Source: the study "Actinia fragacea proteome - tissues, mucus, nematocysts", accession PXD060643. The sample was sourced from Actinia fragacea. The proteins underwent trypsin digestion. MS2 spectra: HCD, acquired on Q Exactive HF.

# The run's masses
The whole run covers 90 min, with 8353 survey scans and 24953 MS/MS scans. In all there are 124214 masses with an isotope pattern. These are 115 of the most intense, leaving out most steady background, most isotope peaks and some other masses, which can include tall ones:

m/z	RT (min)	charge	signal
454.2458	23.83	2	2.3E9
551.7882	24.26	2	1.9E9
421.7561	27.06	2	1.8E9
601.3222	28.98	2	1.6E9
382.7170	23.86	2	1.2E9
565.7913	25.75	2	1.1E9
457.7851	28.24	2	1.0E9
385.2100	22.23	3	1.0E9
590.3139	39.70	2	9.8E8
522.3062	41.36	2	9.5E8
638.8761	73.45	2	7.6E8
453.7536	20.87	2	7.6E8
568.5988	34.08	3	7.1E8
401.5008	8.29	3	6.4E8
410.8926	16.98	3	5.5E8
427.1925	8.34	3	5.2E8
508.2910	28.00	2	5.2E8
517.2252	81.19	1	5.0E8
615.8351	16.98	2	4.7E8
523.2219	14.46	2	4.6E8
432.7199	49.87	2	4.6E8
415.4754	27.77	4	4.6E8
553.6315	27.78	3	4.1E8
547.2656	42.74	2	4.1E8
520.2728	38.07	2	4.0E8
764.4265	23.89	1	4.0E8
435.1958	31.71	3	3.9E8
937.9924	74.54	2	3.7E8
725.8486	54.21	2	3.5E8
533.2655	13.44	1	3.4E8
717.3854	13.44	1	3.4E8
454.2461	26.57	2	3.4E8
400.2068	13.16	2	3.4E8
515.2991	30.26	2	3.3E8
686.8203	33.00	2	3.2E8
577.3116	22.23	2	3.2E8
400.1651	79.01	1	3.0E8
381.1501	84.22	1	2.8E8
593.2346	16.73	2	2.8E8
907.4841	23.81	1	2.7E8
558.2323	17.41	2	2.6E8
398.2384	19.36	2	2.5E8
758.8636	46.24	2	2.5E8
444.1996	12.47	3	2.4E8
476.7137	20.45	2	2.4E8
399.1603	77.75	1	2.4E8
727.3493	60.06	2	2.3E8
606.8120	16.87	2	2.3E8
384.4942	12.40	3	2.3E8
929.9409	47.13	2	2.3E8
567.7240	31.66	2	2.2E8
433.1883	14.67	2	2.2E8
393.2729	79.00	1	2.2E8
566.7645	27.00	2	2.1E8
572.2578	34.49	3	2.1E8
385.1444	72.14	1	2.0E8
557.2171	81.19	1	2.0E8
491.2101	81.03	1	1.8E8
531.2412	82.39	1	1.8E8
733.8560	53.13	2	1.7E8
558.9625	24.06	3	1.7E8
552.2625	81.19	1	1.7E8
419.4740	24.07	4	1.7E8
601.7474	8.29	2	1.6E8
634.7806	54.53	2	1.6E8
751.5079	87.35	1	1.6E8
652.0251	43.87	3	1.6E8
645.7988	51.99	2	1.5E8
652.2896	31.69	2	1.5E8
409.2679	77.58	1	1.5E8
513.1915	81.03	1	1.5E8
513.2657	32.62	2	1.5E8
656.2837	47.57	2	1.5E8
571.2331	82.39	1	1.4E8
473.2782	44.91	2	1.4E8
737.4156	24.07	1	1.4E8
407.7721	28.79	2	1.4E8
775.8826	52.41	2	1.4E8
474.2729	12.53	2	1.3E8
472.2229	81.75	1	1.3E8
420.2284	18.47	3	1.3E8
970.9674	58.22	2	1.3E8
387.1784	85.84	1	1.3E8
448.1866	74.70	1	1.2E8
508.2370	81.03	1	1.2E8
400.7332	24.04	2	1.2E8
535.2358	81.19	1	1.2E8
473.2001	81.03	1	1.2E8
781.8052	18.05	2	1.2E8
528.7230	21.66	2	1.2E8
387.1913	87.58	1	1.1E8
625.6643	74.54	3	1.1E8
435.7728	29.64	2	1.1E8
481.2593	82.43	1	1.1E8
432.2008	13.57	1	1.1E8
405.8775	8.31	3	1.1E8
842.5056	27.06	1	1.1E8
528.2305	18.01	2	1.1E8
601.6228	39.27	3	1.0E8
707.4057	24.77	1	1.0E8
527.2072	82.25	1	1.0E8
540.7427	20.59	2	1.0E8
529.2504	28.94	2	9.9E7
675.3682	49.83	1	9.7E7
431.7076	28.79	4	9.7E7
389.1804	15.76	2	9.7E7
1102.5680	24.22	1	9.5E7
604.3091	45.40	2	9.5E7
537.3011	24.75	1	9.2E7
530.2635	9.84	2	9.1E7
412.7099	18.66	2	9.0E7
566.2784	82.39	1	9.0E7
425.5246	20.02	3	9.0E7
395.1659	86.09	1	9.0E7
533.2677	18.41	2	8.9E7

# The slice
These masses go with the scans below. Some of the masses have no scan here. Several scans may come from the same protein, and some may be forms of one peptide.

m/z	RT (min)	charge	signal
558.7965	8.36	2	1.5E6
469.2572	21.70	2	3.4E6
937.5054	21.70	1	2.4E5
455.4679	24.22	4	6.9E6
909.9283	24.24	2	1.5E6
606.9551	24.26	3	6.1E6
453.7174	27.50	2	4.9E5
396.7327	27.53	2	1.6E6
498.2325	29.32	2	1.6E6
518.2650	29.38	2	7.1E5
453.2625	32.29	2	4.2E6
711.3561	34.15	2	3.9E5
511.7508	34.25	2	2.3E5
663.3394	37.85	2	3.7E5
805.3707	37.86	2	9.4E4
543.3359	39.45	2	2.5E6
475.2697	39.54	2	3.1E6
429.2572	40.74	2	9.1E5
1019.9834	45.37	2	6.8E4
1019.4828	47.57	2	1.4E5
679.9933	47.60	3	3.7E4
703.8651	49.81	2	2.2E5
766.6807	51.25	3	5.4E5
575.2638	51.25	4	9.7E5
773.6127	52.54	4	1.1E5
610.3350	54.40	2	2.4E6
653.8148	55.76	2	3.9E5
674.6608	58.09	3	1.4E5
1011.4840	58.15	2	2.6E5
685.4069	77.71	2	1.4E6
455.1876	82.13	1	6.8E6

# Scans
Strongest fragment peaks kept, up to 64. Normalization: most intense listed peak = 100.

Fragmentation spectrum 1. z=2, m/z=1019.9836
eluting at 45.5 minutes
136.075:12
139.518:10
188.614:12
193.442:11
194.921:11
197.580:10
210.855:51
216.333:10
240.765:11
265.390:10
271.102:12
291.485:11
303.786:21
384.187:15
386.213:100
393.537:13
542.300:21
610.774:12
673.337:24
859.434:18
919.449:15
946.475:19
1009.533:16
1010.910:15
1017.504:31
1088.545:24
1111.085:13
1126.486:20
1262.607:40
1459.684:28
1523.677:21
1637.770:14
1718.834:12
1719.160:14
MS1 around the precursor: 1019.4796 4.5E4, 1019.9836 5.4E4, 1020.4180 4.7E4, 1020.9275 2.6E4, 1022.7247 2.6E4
What each peak is: 386.213 y3 +PNR | 542.300 y5 +GV | 673.337 y6 +M | 859.434 y8 +SV | 946.475 y9 +S | 1017.504 y10 +A | 1088.545 y11 +A | 1262.607 y13 +SS | 1523.677 y15 +NM(ox) | 1459.684 y15-CH4SO | 271.102 b4-H2O | 384.187 b5-H2O
Top hit: GSGSIINM(ox)SSAASSVMGVPNR picked at isotope +1 90%

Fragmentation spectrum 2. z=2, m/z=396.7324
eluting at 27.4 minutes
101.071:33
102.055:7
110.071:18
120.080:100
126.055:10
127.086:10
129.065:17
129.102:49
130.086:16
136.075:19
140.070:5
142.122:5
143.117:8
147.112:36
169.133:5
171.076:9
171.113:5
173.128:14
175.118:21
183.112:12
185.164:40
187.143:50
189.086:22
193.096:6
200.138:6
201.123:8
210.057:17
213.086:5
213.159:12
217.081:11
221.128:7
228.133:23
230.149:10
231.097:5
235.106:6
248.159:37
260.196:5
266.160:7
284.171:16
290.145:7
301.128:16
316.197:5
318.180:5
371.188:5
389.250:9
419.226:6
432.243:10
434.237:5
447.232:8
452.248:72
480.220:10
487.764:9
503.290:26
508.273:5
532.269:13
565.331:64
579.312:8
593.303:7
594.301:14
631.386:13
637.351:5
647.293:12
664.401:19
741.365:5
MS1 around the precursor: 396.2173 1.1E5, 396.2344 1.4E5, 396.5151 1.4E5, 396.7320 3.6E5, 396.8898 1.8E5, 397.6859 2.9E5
What each peak is: 147.112 y1 +K | 248.159 y2 +T | 452.248 y4 +GF | 565.331 y5 +I | 664.401 y6 +V | 129.065 b2 +GA | 228.133 b3 +V | 129.102 y1-H2O | 130.086 y1-NH3 | 230.149 y2-H2O | 434.237 y4-H2O | 101.071 a2 | 200.138 a3 | 143.117 int. AV-CO | 171.113 int. AV | 185.164 int. VI-CO | 213.159 int. VI | 318.180 int. IGF | 419.226 int. IGFT | 120.080 immonium F
Top hit: GAVIGFTK 80%

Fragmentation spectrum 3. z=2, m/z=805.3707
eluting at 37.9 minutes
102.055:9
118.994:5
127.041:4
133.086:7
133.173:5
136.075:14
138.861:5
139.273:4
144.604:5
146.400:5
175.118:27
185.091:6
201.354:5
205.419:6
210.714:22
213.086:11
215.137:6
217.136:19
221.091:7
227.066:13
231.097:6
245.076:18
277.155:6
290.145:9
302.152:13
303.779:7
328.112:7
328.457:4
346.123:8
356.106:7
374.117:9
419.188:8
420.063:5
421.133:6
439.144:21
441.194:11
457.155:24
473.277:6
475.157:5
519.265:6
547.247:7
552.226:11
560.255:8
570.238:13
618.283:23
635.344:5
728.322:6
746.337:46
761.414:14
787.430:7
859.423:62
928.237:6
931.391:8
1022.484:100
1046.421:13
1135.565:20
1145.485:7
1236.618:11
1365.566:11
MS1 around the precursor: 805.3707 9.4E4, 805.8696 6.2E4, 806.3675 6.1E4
What each peak is: 175.118 y1 +R | 290.145 y2 +D | 419.188 y3 +E | 547.247 y4 +Q | 618.283 y5 +A | 746.337 y6 +Q | 859.423 y7 +I | 1022.484 y8 +Y | 1135.565 y9 +L | 1236.618 y10 +T | 245.076 b2 +ED | 374.117 b3 +E | 728.322 y6-H2O | 227.066 b2-H2O | 356.106 b3-H2O | 457.155 b4-H2O | 570.238 b5-H2O | 102.055 a1 | 346.123 a3 | 213.086 int. ET-H2O | 215.137 int. TL | 231.097 int. ET | 277.155 int. LY | 136.075 immonium Y
Top hit: EDETLYIQAQEDR 99%

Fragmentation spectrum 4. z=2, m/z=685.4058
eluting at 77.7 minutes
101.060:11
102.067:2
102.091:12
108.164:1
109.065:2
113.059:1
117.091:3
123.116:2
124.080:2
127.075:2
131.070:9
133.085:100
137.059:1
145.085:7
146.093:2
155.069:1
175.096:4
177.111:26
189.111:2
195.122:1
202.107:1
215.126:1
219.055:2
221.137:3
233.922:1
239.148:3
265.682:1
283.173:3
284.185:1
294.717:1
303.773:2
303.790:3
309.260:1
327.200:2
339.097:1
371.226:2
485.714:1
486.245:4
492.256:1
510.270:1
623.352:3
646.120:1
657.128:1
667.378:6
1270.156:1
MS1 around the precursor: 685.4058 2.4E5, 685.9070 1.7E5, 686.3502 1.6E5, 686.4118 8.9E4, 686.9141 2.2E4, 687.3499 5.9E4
What each peak is: no ion series assigned
Top hit: unassigned

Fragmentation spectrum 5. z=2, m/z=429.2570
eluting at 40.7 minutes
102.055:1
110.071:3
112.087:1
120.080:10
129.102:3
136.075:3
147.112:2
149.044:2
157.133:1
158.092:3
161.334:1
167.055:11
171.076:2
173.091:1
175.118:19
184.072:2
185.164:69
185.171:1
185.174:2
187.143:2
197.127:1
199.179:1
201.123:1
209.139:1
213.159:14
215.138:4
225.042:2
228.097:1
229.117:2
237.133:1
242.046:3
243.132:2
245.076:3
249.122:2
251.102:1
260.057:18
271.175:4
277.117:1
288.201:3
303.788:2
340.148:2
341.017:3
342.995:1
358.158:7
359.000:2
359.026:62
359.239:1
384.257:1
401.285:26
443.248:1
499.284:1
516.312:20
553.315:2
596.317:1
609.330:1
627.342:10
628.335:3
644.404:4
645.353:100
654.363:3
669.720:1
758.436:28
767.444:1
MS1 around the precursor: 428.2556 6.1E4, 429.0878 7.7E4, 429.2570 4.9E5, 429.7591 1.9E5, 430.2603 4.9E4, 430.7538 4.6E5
What each peak is: 175.118 y1 +R | 288.201 y2 +I | 401.285 y3 +L | 516.312 y4 +D | 645.353 y5 +E | 758.436 y6 +I | 213.159 b2 +VI | 158.092 y1-NH3 | 271.175 y2-NH3 | 384.257 y3-NH3 | 499.284 y4-NH3 | 627.342 y5-H2O | 185.164 a2 | 201.123 int. DL-CO | 215.138 int. IE-CO | 229.117 int. DL | 243.132 int. IE | 245.076 int. ED | 340.148 int. IED-H2O | 358.158 int. IED | 102.055 immonium E | 112.087 immonium R-NH3
Top hit: VIEDLIR 99%

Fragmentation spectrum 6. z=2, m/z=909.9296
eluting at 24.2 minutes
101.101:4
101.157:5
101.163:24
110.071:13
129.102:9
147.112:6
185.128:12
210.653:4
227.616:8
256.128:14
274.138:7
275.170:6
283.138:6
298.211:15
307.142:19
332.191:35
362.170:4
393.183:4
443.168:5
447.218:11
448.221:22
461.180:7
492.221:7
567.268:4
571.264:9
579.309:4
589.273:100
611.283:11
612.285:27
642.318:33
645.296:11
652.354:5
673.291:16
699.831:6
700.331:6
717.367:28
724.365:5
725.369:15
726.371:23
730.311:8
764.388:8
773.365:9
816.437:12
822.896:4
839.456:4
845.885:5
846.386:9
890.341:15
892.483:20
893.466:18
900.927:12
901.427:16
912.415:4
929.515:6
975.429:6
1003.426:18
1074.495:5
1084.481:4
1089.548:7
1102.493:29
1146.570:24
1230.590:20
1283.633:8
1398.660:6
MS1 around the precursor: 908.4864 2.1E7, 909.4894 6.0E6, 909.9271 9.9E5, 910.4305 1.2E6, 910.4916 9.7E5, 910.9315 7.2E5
What each peak is: 147.112 y1 +K | 307.142 y2 +C(cam) | 492.221 y4 +GQ | 589.273 y5 +P | 717.367 y6 +K | 816.437 y7 +V | 929.515 y8 +I | 1089.548 y9 +C(cam) | 1146.570 y10 +G | 1283.633 y11 +H | 642.318 y11++ | 1398.660 y12 +D | 699.831 y12++ | 773.365 y13++ +F | 822.896 y14++ +V | 274.138 b3 +SSV | 673.291 b6 +FDH | 730.311 b7 +G | 890.341 b8 +C(cam) | 1003.426 b9 +I | 1102.493 b10 +V | 1230.590 b11 +K | 129.102 y1-H2O | 256.128 b3-H2O | 1084.481 b10-H2O | 645.296 a6 | 975.429 a9 | 1074.495 a10 | 900.927 precursor-H2O++ | 283.138 int. PGQ | 362.170 int. VFD | 443.168 int. PGQC(cam) | 110.071 immonium H | 700.331 y12++ isotope | 901.427 precursor-H2O++ isotope
Top hit: SSVFDHGC(cam)IVKPGQC(cam)K 99%

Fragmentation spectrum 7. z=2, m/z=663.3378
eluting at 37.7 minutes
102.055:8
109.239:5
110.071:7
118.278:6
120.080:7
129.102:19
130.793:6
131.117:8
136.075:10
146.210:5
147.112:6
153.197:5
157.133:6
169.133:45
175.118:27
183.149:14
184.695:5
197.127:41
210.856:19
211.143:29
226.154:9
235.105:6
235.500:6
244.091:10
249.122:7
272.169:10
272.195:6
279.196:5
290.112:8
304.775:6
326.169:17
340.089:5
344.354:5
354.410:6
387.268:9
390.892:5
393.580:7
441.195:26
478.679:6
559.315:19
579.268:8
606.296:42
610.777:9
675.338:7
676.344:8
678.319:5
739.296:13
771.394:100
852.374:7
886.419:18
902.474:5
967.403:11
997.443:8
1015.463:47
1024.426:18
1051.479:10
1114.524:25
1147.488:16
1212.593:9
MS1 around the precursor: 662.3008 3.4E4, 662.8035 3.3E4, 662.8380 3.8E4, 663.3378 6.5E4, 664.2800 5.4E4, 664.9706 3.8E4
What each peak is: 175.118 y1 +R | 387.268 y3 +IV | 559.315 y5 +GD | 771.394 y7 +PD | 886.419 y8 +D | 1015.463 y9 +E | 1114.524 y10 +V | 606.296 y11++ +P | 211.143 b2 +IP | 1051.479 b10 | 997.443 y9-H2O | 183.149 a2 | 169.133 int. PV-CO | 197.127 int. PV | 326.169 int. PVE | 441.195 int. PVED | 102.055 immonium E
Top hit: IPVEDPDGDIVR picked at isotope +1 99%

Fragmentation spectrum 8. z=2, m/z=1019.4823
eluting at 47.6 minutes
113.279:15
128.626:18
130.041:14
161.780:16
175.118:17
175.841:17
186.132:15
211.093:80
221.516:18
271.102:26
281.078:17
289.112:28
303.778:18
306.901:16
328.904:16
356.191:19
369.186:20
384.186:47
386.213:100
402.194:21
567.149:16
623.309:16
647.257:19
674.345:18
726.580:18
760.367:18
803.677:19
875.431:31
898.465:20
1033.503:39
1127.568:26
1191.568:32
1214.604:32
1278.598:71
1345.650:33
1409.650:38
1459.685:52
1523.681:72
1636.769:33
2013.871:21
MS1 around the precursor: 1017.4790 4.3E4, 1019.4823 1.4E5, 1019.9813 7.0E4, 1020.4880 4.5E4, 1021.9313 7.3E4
What each peak is: 175.118 y1 +R | 386.213 y3 +PN | 875.431 y8 | 1033.503 y10 +AS | 1191.568 y12 +SA | 1278.598 y13 +S | 1409.650 y14 +M | 1523.681 y15 +N | 1636.769 y16 +I | 289.112 b4 | 402.194 b5 +I | 760.367 b8 +INM | 369.186 y3-NH3 | 898.465 y9-CH4SO | 1127.568 y12-CH4SO | 1214.604 y13-CH4SO | 1345.650 y14-CH4SO | 1459.685 y15-CH4SO | 271.102 b4-H2O | 384.186 b5-H2O
Top hit: GSGSIINMSSAASSVM(ox)GVPNR 99%

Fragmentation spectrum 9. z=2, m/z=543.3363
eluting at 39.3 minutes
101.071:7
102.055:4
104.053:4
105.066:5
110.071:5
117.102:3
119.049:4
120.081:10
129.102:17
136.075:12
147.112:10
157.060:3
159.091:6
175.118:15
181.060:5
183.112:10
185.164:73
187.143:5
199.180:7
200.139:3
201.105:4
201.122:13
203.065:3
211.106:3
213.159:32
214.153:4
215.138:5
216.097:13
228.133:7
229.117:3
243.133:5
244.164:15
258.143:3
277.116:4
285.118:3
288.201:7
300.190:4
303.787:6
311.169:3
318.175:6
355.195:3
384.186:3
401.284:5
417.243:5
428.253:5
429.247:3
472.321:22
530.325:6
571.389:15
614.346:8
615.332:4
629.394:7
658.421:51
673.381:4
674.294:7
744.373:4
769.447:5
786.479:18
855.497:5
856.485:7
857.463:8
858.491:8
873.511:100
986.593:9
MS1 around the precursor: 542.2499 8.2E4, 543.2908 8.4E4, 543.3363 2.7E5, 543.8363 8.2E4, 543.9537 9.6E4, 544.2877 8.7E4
What each peak is: 175.118 y1 +R | 288.201 y2 +L | 401.284 y3 +I | 472.321 y4 +A | 571.389 y5 +V | 658.421 y6 +S | 786.479 y7 +Q | 873.511 y8 +S | 986.593 y9 +I | 213.159 b2 +VI | 300.190 b3 +S | 428.253 b4 +Q | 614.346 b6 +SV | 769.447 y7-NH3 | 855.497 y8-H2O | 856.485 y8-NH3 | 185.164 a2 | 183.112 int. IS-H2O | 201.122 int. IS | 216.097 int. SQ | 258.143 int. SVA | 101.071 immonium Q
Top hit: VISQSVAILR 99%
Further peaks fit a co-eluting peptide: VKDTDDVPMVLVGNK (3+), giving 147.112 y1 | 318.175 y3 | 417.243 y4 | 530.325 y5 | 629.394 y6 | 674.294 b6

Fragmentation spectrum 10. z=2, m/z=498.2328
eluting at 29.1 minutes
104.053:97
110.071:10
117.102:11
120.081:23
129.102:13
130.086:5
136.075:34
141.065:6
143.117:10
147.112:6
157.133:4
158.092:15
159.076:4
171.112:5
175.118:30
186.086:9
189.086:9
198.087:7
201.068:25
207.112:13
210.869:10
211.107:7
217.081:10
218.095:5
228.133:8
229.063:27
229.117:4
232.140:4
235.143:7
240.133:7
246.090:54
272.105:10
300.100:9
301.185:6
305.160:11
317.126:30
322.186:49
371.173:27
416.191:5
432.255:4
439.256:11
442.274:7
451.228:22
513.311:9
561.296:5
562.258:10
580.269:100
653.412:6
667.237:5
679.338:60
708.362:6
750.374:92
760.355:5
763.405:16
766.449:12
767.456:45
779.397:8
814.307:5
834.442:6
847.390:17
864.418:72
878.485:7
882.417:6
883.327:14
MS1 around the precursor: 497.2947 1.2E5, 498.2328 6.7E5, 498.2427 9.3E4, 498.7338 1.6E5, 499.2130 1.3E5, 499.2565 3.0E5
What each peak is: 175.118 y1 +R | 322.186 y2 +F | 451.228 y3 +E | 580.269 y4 +E | 679.338 y5 +V | 750.374 y6 +A | 864.418 y7 +N | 246.090 b2 +MN | 317.126 b3 +A | 416.191 b4 +V | 158.092 y1-NH3 | 305.160 y2-NH3 | 562.258 y4-H2O | 847.390 y7-NH3 | 229.063 b2-NH3 | 300.100 b3-NH3 | 218.095 a2 | 143.117 int. AV-CO | 171.112 int. AV | 186.086 int. NA | 211.107 int. VE-H2O | 229.117 int. VE | 104.053 immonium M | 120.081 immonium F
Top hit: MNAVEEFR 99%

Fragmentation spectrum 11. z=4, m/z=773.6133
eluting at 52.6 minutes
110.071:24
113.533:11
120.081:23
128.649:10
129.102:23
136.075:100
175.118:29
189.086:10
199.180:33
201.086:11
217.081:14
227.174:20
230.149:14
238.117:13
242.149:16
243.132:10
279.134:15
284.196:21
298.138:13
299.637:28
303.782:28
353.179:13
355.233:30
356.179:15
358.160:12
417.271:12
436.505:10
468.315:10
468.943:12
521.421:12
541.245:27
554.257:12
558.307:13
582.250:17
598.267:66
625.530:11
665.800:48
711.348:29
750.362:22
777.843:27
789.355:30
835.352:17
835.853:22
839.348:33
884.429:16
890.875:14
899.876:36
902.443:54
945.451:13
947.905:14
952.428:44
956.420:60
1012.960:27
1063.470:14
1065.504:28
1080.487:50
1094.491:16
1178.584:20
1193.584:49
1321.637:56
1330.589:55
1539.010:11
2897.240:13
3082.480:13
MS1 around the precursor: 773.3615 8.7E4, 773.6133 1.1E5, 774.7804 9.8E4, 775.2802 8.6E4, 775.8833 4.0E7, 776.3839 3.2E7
What each peak is: 175.118 y1 +R | 541.245 y4 +HND | 598.267 y5 +G | 299.637 y5++ | 711.348 y6 +I | 356.179 y6++ | 945.451 y8 +SF | 1330.589 y11 +PQC(cam) | 665.800 y11++ | 777.843 y13++ +SH | 835.352 y14++ +D | 899.876 y15++ +E | 956.420 y16++ +L | 1012.960 y17++ +I | 1094.491 y18++ +Y | 217.081 b2 +DT | 789.355 b7 | 902.443 b8 +L | 1065.504 b9 +Y | 1178.584 b10 +I | 890.875 y15-H2O++ | 947.905 y16-NH3++ | 298.138 b3-H2O | 884.429 b8-H2O | 189.086 a2 | 199.180 int. IL-CO | 227.174 int. IL | 230.149 int. TK | 243.132 int. EL | 358.160 int. DEL | 110.071 immonium H | 120.081 immonium F | 136.075 immonium Y | 835.853 y14++ isotope
Top hit: DTVTKDELYILEDSHPQC(cam)SFIGHNDR picked at isotope +2 99%

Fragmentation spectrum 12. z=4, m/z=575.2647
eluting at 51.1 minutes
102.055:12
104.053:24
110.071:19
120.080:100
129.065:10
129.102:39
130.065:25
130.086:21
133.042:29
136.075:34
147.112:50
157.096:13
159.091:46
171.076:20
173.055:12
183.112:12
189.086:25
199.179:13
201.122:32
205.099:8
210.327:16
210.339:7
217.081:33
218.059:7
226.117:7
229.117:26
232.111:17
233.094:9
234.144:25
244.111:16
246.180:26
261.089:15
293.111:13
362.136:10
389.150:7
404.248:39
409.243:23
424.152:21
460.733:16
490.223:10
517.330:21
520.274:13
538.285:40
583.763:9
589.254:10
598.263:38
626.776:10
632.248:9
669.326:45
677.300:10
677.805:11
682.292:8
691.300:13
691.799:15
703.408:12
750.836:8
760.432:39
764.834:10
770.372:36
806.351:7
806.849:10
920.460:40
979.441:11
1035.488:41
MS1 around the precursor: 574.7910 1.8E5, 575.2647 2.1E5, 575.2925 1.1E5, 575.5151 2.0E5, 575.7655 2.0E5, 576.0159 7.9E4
What each peak is: 147.112 y1 +K | 246.180 y2 +V | 409.243 y3 +Y | 538.285 y4 +E | 669.326 y5 +M | 770.372 y6 +T | 217.081 b2 +TD | 632.248 b6 | 979.441 b9 +PIH | 490.223 b9++ | 598.263 b11++ +SE | 691.300 b12++ +W | 764.834 b13++ +F | 129.102 y1-H2O | 130.086 y1-NH3 | 520.274 y4-H2O | 589.254 b11-H2O++ | 682.292 b12-H2O++ | 806.351 b14-H2O++ | 806.849 b14-NH3++ | 189.086 a2 | 173.055 int. DG | 205.099 int. TM-CO | 233.094 int. TM | 261.089 int. ME | 293.111 int. EY | 362.136 int. TME | 424.152 int. MEY | 102.055 immonium E | 104.053 immonium M | 110.071 immonium H | 120.080 immonium F | 136.075 immonium Y | 159.091 immonium W | 691.799 b12++ isotope
Top hit: TDGDDKPIHSEWFTMEYVK 99%
Further peaks fit a co-eluting peptide: LDC(cam)GWLGISK (2+), giving 229.117 b2 | 234.144 y2 | 389.150 b3 | 404.248 y4 | 517.330 y5 | 703.408 y6 | 760.432 y7 | 920.460 y8 | 1035.488 y9

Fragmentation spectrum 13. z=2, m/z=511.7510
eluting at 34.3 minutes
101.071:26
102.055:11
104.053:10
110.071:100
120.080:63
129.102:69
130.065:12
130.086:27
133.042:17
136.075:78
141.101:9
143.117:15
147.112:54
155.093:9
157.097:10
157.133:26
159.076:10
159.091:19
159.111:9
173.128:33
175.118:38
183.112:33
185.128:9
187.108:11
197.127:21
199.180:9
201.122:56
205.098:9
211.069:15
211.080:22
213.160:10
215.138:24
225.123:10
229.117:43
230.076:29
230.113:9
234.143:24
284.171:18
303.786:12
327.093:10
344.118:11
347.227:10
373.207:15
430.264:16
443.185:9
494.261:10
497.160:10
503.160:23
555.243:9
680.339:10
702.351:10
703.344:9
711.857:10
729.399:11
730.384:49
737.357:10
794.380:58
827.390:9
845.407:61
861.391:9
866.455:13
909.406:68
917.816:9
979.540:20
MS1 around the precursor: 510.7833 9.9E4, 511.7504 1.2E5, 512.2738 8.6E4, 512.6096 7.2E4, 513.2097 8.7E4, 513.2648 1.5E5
What each peak is: 147.112 y1 +K | 234.143 y2 +S | 347.227 y3 +L | 494.261 y4 +M(ox) | 680.339 y5 +W | 737.357 y6 +G | 794.380 y7 +G | 909.406 y8 +D | 229.117 b2 +ID | 129.102 y1-H2O | 130.086 y1-NH3 | 430.264 y4-CH4SO | 730.384 y7-CH4SO | 845.407 y8-CH4SO | 201.122 a2 | 230.076 int. DGG | 104.053 immonium M | 159.091 immonium W
Top hit: IDGGWM(ox)LSK 99%

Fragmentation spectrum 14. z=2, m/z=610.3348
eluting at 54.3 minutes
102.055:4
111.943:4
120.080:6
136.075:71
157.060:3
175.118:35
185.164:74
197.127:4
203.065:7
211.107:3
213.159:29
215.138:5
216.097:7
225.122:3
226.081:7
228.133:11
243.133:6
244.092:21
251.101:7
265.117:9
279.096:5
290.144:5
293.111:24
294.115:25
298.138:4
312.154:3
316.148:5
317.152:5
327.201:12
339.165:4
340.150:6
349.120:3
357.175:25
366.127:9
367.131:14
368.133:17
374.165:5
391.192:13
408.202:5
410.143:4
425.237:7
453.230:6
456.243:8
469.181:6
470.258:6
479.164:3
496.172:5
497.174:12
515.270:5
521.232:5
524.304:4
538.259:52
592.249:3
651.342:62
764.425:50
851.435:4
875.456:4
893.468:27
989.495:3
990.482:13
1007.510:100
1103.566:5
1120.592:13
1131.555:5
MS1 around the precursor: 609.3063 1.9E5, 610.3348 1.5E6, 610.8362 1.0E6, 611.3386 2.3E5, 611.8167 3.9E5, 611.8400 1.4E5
What each peak is: 175.118 y1 +R | 290.144 y2 +D | 391.192 y3 +T | 538.259 y4 +F | 651.342 y5 +L | 764.425 y6 +L | 893.468 y7 +E | 1007.510 y8 +N | 1120.592 y9 +L | 213.159 b2 +VL | 327.201 b3 +N | 456.243 b4 +E | 374.165 y3-NH3 | 521.232 y4-NH3 | 875.456 y7-H2O | 989.495 y8-H2O | 990.482 y8-NH3 | 1103.566 y9-NH3 | 185.164 a2 | 215.138 int. EL-CO | 216.097 int. NE-CO | 225.122 int. EL-H2O | 226.081 int. NE-H2O | 228.133 int. LN | 243.133 int. EL | 244.092 int. NE | 339.165 int. LNE-H2O | 357.175 int. LNE | 470.258 int. LNEL | 102.055 immonium E | 120.080 immonium F
Top hit: VLNELLFTDR 99%

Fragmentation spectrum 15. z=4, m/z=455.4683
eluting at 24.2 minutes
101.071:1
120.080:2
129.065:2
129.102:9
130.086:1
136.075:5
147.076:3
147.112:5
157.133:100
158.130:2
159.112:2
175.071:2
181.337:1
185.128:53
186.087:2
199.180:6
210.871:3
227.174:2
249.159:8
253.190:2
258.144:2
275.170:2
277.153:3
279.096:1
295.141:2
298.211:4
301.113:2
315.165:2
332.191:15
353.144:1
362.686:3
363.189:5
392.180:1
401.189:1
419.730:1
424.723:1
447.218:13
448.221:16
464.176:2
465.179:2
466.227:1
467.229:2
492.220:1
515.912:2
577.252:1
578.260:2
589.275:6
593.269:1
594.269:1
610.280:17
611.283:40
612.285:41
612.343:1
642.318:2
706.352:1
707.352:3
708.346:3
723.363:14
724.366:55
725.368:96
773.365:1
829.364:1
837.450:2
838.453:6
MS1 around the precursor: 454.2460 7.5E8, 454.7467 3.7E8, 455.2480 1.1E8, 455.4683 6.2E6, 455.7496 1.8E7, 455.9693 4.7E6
The same neutral mass as scan 6, in a different charge state and at about the same time. The peaks in common include that scan's y1, y4, y5, y11++ and y13++.
What each peak is: 147.112 y1 +K | 492.220 y4 +GQC(cam) | 589.275 y5 +P | 295.141 y5++ | 642.318 y11++ | 773.365 y13++ +FD | 515.912 y13+++ | 175.071 b2 +SS | 129.102 y1-H2O | 130.086 y1-NH3 | 147.076 a2 | 101.071 immonium Q | 120.080 immonium F
Top hit: SSVFDHGC(cam)IVKPGQC(cam)K 90%
Further peaks fit a co-eluting peptide: ALLYDGQK (2+), giving 185.128 b2 | 275.170 y2 | 298.211 b3 | 332.191 y3 | 447.218 y4 | 610.280 y5 | 723.363 y6

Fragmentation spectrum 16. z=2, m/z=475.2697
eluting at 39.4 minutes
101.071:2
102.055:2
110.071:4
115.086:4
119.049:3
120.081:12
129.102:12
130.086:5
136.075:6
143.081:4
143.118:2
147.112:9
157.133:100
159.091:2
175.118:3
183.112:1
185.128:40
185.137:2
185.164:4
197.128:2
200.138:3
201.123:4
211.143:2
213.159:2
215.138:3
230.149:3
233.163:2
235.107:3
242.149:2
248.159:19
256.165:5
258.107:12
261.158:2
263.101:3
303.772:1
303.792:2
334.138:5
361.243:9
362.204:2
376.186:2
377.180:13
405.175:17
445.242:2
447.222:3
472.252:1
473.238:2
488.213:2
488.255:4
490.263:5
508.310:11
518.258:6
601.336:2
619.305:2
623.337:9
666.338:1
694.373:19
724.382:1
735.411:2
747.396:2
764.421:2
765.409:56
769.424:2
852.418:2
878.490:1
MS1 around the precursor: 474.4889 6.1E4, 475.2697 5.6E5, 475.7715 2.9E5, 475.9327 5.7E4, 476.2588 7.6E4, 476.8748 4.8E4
What each peak is: 147.112 y1 +K | 248.159 y2 +T | 361.243 y3 +I | 508.310 y4 +F | 623.337 y5 +D | 694.373 y6 +A | 765.409 y7 +A | 878.490 y8 +L | 185.128 b2 +AL | 256.165 b3 +A | 129.102 y1-H2O | 130.086 y1-NH3 | 230.149 y2-H2O | 747.396 y7-H2O | 157.133 a2 | 115.086 int. AA-CO | 143.081 int. AA | 197.128 int. IT-H2O | 215.138 int. IT | 233.163 int. FI-CO | 235.107 int. DF-CO | 258.107 int. AAD | 261.158 int. FI | 263.101 int. DF | 334.138 int. ADF | 362.204 int. FIT | 376.186 int. DFI | 405.175 int. AADF | 447.222 int. ADFI | 120.081 immonium F
Top hit: ALAADFITK 99%

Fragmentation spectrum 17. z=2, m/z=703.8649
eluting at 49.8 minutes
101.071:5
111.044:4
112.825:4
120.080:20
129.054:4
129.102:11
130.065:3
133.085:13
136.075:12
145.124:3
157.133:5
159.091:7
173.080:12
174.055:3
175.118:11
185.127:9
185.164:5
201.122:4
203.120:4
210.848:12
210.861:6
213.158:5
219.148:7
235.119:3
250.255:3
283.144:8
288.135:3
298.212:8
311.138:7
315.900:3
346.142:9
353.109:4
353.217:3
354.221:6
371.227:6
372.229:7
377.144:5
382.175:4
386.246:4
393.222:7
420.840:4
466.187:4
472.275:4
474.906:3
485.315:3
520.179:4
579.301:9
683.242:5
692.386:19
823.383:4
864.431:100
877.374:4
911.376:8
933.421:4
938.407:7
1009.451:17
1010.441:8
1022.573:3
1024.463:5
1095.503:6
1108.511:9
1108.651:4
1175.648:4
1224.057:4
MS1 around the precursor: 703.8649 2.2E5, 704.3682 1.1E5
What each peak is: 175.118 y1 +R | 823.383 y7 | 938.407 y8 +D | 1009.451 y9 +A | 1108.511 y10 +V | 185.127 b2 +AL | 298.212 b3 +I | 157.133 a2 | 120.080 immonium F
Top hit: ALIVADNNFAMAR picked at isotope +1 99%

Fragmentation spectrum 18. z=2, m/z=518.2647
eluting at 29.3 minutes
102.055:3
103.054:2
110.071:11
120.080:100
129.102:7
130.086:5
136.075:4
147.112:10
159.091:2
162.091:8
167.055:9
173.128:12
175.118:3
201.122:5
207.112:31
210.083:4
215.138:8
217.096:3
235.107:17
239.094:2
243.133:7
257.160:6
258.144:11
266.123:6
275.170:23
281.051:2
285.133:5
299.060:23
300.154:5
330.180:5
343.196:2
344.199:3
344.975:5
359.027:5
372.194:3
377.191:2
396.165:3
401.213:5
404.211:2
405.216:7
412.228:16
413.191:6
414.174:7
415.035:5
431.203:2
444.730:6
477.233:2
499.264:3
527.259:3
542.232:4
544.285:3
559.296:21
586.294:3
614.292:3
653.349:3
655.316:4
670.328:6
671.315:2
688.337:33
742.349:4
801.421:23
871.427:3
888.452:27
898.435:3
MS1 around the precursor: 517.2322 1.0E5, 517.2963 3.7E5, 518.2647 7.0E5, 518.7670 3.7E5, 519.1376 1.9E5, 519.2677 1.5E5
What each peak is: 147.112 y1 +K | 275.170 y2 +Q | 412.228 y3 +H | 559.296 y4 +F | 688.337 y5 +E | 801.421 y6 +I | 401.213 y6++ | 888.452 y7 +S | 444.730 y7++ | 235.107 b2 +FS | 477.233 b4 +IE | 129.102 y1-H2O | 130.086 y1-NH3 | 257.160 y2-H2O | 258.144 y2-NH3 | 670.328 y5-H2O | 671.315 y5-NH3 | 871.427 y7-NH3 | 217.096 b2-H2O | 330.180 b3-H2O | 207.112 a2 | 173.128 int. SI-CO | 201.122 int. SI | 215.138 int. IE-CO | 243.133 int. IE | 266.123 int. HQ | 285.133 int. FH | 396.165 int. EFH-H2O | 413.191 int. FHQ | 414.174 int. EFH | 527.259 int. IEFH | 542.232 int. EFHQ | 102.055 immonium E | 110.071 immonium H | 120.080 immonium F
Top hit: FSIEFHQK 99%

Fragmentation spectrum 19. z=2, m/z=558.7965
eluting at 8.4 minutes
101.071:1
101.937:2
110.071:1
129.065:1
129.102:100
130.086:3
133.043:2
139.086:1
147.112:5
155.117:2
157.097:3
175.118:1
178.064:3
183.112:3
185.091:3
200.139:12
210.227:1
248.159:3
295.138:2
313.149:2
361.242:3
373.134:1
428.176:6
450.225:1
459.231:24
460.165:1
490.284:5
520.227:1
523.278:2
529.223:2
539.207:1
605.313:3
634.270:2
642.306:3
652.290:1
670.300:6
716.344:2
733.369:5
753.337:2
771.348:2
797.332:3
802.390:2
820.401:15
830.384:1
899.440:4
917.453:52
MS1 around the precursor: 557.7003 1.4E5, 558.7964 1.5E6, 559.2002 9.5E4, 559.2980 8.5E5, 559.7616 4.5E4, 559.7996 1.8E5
What each peak is: 147.112 y1 +K | 248.159 y2 +T | 361.242 y3 +L | 490.284 y4 +E | 605.313 y5 +D | 733.369 y6 +Q | 820.401 y7 +S | 917.453 y8 +P | 459.231 y8++ | 523.278 y9++ +K | 200.139 b2 +AK | 129.102 y1-H2O | 130.086 y1-NH3 | 716.344 y6-NH3 | 802.390 y7-H2O | 899.440 y8-H2O | 450.225 y8-H2O++ | 183.112 b2-NH3 | 157.097 int. PS-CO | 185.091 int. PS | 295.138 int. PSQ-H2O | 313.149 int. PSQ | 373.134 int. QDE | 428.176 int. PSQD | 460.165 int. SQDE | 670.300 int. PSQDEL | 101.071 immonium Q
Top hit: AKPSQDELTK 99%

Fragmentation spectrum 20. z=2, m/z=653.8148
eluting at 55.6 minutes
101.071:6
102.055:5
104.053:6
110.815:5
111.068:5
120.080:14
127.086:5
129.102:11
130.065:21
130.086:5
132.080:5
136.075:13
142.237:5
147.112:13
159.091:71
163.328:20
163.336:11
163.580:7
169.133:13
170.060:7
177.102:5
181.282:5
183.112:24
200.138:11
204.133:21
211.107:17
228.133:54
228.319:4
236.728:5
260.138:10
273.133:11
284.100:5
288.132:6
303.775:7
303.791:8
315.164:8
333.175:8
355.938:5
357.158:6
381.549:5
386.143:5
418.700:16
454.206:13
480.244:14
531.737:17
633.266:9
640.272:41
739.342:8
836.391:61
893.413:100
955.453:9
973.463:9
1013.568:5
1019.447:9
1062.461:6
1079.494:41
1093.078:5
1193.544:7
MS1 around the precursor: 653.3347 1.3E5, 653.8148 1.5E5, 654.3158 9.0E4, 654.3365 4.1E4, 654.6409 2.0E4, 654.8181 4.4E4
What each peak is: 147.112 y1 +K | 204.133 y2 +G | 333.175 y3 +E | 480.244 y4 +F | 640.272 y5 +C(cam) | 739.342 y6 +V | 836.391 y7 +P | 418.700 y7++ | 893.413 y8 +G | 1079.494 y9 +W | 1193.544 y10 +N | 228.133 b2 +LN | 129.102 y1-H2O | 130.086 y1-NH3 | 315.164 y3-H2O | 1062.461 y9-NH3 | 531.737 y9-NH3++ | 211.107 b2-NH3 | 454.206 b4-NH3 | 200.138 a2 | 357.158 int. PVC(cam) | 633.266 int. PVC(cam)FE | 102.055 immonium E | 120.080 immonium F | 159.091 immonium W
Top hit: LNWGPVC(cam)FEGK 99%

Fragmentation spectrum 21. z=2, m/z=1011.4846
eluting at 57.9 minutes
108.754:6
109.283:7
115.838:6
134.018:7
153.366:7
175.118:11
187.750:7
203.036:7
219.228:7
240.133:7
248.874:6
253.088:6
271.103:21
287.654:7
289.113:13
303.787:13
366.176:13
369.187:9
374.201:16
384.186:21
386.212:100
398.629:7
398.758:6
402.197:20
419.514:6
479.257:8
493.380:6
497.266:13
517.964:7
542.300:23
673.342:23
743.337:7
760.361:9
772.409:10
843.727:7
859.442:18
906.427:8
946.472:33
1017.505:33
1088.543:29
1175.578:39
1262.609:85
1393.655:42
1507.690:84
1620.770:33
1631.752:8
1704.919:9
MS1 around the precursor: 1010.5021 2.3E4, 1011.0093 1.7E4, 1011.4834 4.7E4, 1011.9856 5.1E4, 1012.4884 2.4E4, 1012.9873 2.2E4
Against scan 8, this peptide measures about 16.00 Da lighter. The peaks in common include that scan's b4, b5, b8, y1 and y3. Shifted by that mass: scan 8's y8 to 859.442, y10 to 1017.505, y12 to 1175.578, y13 to 1262.609, y14 to 1393.655.
What each peak is: 175.118 y1 +R | 386.212 y3 +PN | 542.300 y5 +GV | 673.342 y6 +M | 772.409 y7 +V | 859.442 y8 +S | 946.472 y9 +S | 1017.505 y10 +A | 1088.543 y11 +A | 1175.578 y12 +S | 1262.609 y13 +S | 1393.655 y14 +M | 1507.690 y15 +N | 1620.770 y16 +I | 289.113 b4 | 402.197 b5 +I | 760.361 b8 +INM | 369.187 y3-NH3 | 271.103 b4-H2O | 384.186 b5-H2O | 497.266 b6-H2O | 743.337 b8-NH3 | 374.201 a5
Top hit: GSGSIINMSSAASSVMGVPNR 99%

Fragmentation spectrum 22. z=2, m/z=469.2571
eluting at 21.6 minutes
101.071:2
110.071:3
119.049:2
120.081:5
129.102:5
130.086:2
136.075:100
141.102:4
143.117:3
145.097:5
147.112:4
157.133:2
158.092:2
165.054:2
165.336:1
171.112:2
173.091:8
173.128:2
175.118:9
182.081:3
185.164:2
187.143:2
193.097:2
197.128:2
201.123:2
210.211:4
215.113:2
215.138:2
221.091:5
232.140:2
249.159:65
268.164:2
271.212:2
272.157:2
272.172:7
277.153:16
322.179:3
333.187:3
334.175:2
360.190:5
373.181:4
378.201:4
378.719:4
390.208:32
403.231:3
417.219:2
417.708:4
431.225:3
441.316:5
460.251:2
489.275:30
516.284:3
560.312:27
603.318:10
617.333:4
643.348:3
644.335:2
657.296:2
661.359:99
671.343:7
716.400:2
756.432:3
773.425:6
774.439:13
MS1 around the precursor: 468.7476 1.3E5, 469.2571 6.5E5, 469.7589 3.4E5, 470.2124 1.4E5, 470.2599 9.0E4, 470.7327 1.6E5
What each peak is: 175.118 y1 +R | 232.140 y2 +G | 333.187 y3 +T | 390.208 y4 +G | 489.275 y5 +V | 560.312 y6 +A | 661.359 y7 +T | 774.439 y8 +L | 277.153 b2 +YL | 378.201 b3 +T | 158.092 y1-NH3 | 215.113 y2-NH3 | 373.181 y4-NH3 | 643.348 y7-H2O | 644.335 y7-NH3 | 322.179 y7-H2O++ | 756.432 y8-H2O | 378.719 y8-H2O++ | 360.190 b3-H2O | 431.225 b4-H2O | 249.159 a2 | 460.251 precursor-H2O++ | 143.117 int. AV-CO | 145.097 int. TA-CO | 171.112 int. AV | 173.091 int. TA | 187.143 int. LT-CO | 197.128 int. LT-H2O | 215.138 int. LT | 272.157 int. TAV | 136.075 immonium Y
Top hit: YLTAVGTGR 99%

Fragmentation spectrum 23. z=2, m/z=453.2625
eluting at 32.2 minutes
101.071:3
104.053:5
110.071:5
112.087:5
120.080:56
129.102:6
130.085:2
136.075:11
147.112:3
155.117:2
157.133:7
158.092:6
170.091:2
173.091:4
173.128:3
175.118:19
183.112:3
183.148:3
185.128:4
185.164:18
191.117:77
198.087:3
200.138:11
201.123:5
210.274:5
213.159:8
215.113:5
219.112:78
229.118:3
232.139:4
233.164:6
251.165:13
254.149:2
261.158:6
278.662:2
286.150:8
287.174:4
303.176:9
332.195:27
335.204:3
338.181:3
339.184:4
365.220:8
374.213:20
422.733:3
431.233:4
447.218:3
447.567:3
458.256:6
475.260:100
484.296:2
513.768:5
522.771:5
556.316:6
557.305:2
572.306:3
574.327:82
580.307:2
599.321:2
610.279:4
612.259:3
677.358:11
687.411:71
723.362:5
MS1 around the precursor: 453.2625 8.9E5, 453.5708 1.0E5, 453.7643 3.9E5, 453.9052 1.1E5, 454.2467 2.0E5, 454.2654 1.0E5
What each peak is: 175.118 y1 +R | 232.139 y2 +G | 303.176 y3 +A | 374.213 y4 +A | 475.260 y5 +T | 574.327 y6 +V | 687.411 y7 +L | 219.112 b2 +AF | 332.195 b3 +L | 158.092 y1-NH3 | 215.113 y2-NH3 | 286.150 y3-NH3 | 556.316 y6-H2O | 557.305 y6-NH3 | 278.662 y6-H2O++ | 335.204 y7-H2O++ | 191.117 a2 | 173.091 int. TA | 173.128 int. VT-CO | 183.112 int. VT-H2O | 185.164 int. LV-CO | 201.123 int. VT | 213.159 int. LV | 233.164 int. FL-CO | 261.158 int. FL | 112.087 immonium R-NH3 | 120.080 immonium F
Top hit: AFLVTAAGR 99%

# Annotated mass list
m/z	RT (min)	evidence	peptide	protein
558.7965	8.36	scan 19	AKPSQDELTK	Adenylyl cyclase-associated protein 1-like isoform X1 (A0A6P8HUW0)
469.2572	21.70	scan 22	YLTAVGTGR	Fascin (A0A6P8I187)
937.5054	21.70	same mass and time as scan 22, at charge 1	YLTAVGTGR	Fascin (A0A6P8I187)
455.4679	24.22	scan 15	SSVFDHGC(cam)IVKPGQC(cam)K	Uncharacterized protein LOC116290938 (A0A6P8HMQ5)
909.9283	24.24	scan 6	SSVFDHGC(cam)IVKPGQC(cam)K	Uncharacterized protein LOC116290938 (A0A6P8HMQ5)
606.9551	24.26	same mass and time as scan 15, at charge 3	SSVFDHGC(cam)IVKPGQC(cam)K	Uncharacterized protein LOC116290938 (A0A6P8HMQ5)
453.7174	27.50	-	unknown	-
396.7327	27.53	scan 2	GAVIGFTK (uncertain)	Dehydrogenase/reductase SDR family member 6 (A0A6P8HG57), if the peptide is right
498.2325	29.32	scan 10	MNAVEEFR	Adenylyl cyclase-associated protein 1-like isoform X1 (A0A6P8HUW0)
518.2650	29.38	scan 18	FSIEFHQK	Fascin (A0A6P8I187)
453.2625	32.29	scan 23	AFLVTAAGR	Adenylyl cyclase-associated protein 1-like isoform X1 (A0A6P8HUW0)
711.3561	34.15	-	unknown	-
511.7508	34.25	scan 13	IDGGWM(ox)LSK	Dehydrogenase/reductase SDR family member 6 (A0A6P8HG57)
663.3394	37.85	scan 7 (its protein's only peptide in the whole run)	IPVEDPDGDIVR picked at isotope +1	Oncoprotein-induced transcript 3 protein-like isoform X1 (A0A6P8I0Z5) (rests on one peptide)
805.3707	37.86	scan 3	EDETLYIQAQEDR	Arp2/3 complex 34 kDa subunit (A0A6P8J5R1)
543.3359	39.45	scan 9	VISQSVAILR	Hematopoietic prostaglandin D synthase-like isoform X1 (A0A6P8J0A8)
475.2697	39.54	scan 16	ALAADFITK	Dehydrogenase/reductase SDR family member 6 (A0A6P8HG57)
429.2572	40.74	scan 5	VIEDLIR	Arp2/3 complex 34 kDa subunit (A0A6P8J5R1)
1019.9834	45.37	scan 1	GSGSIINM(ox)SSAASSVMGVPNR picked at isotope +1	Dehydrogenase/reductase SDR family member 6 (A0A6P8HG57)
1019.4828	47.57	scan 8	GSGSIINMSSAASSVM(ox)GVPNR	Dehydrogenase/reductase SDR family member 6 (A0A6P8HG57)
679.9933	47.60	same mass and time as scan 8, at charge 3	GSGSIINMSSAASSVM(ox)GVPNR	Dehydrogenase/reductase SDR family member 6 (A0A6P8HG57)
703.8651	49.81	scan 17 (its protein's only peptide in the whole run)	ALIVADNNFAMAR picked at isotope +1	E3 ubiquitin-protein ligase CBL (A0A6P8IIG0) (rests on one peptide)
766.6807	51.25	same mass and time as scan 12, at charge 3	TDGDDKPIHSEWFTMEYVK	Uncharacterized protein LOC116290938 (A0A6P8HMQ5)
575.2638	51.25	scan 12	TDGDDKPIHSEWFTMEYVK	Uncharacterized protein LOC116290938 (A0A6P8HMQ5)
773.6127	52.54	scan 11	DTVTKDELYILEDSHPQC(cam)SFIGHNDR picked at isotope +2	Fascin (A0A6P8I187)
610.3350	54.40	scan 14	VLNELLFTDR	Uncharacterized protein LOC116305274 (A0A6P8IYI5)
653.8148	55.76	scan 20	LNWGPVC(cam)FEGK	Uncharacterized protein LOC116302086 (A0A6P8IJR2)
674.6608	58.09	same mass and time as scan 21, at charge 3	GSGSIINMSSAASSVMGVPNR	Dehydrogenase/reductase SDR family member 6 (A0A6P8HG57)
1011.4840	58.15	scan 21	GSGSIINMSSAASSVMGVPNR	Dehydrogenase/reductase SDR family member 6 (A0A6P8HG57)
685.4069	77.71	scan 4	unknown	-
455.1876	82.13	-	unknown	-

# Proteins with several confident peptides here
- Scans 1, 8, 13, 16 and 21: 3 peptides of Dehydrogenase/reductase SDR family member 6 (LOC116290964, A0A6P8HG57, Actinia tenebrosa). These scans cover residues 131-151, 167-175 and 246-254 of its 254 residues. Scan 2 may belong here too.
- Scans 3 and 5: 2 peptides of Arp2/3 complex 34 kDa subunit (LOC116308718, A0A6P8J5R1, Actinia tenebrosa). These scans cover residues 10-16 and 146-158 of its 297 residues.
- Scans 6, 12 and 15: 2 peptides of Uncharacterized protein LOC116290938 (LOC116290938, A0A6P8HMQ5, Actinia tenebrosa). These scans cover residues 34-49 and 333-351 of its 676 residues.
- Scans 10, 19 and 23: 3 peptides of Adenylyl cyclase-associated protein 1-like isoform X1 (LOC116295482, A0A6P8HUW0, Actinia tenebrosa). These scans cover residues 47-65 and 74-81 of its 171 residues.
- Scans 11, 18 and 22: 3 peptides of Fascin (LOC116297236, A0A6P8I187, Actinia tenebrosa). These scans cover residues 199-206, 217-225 and 231-256 of its 479 residues.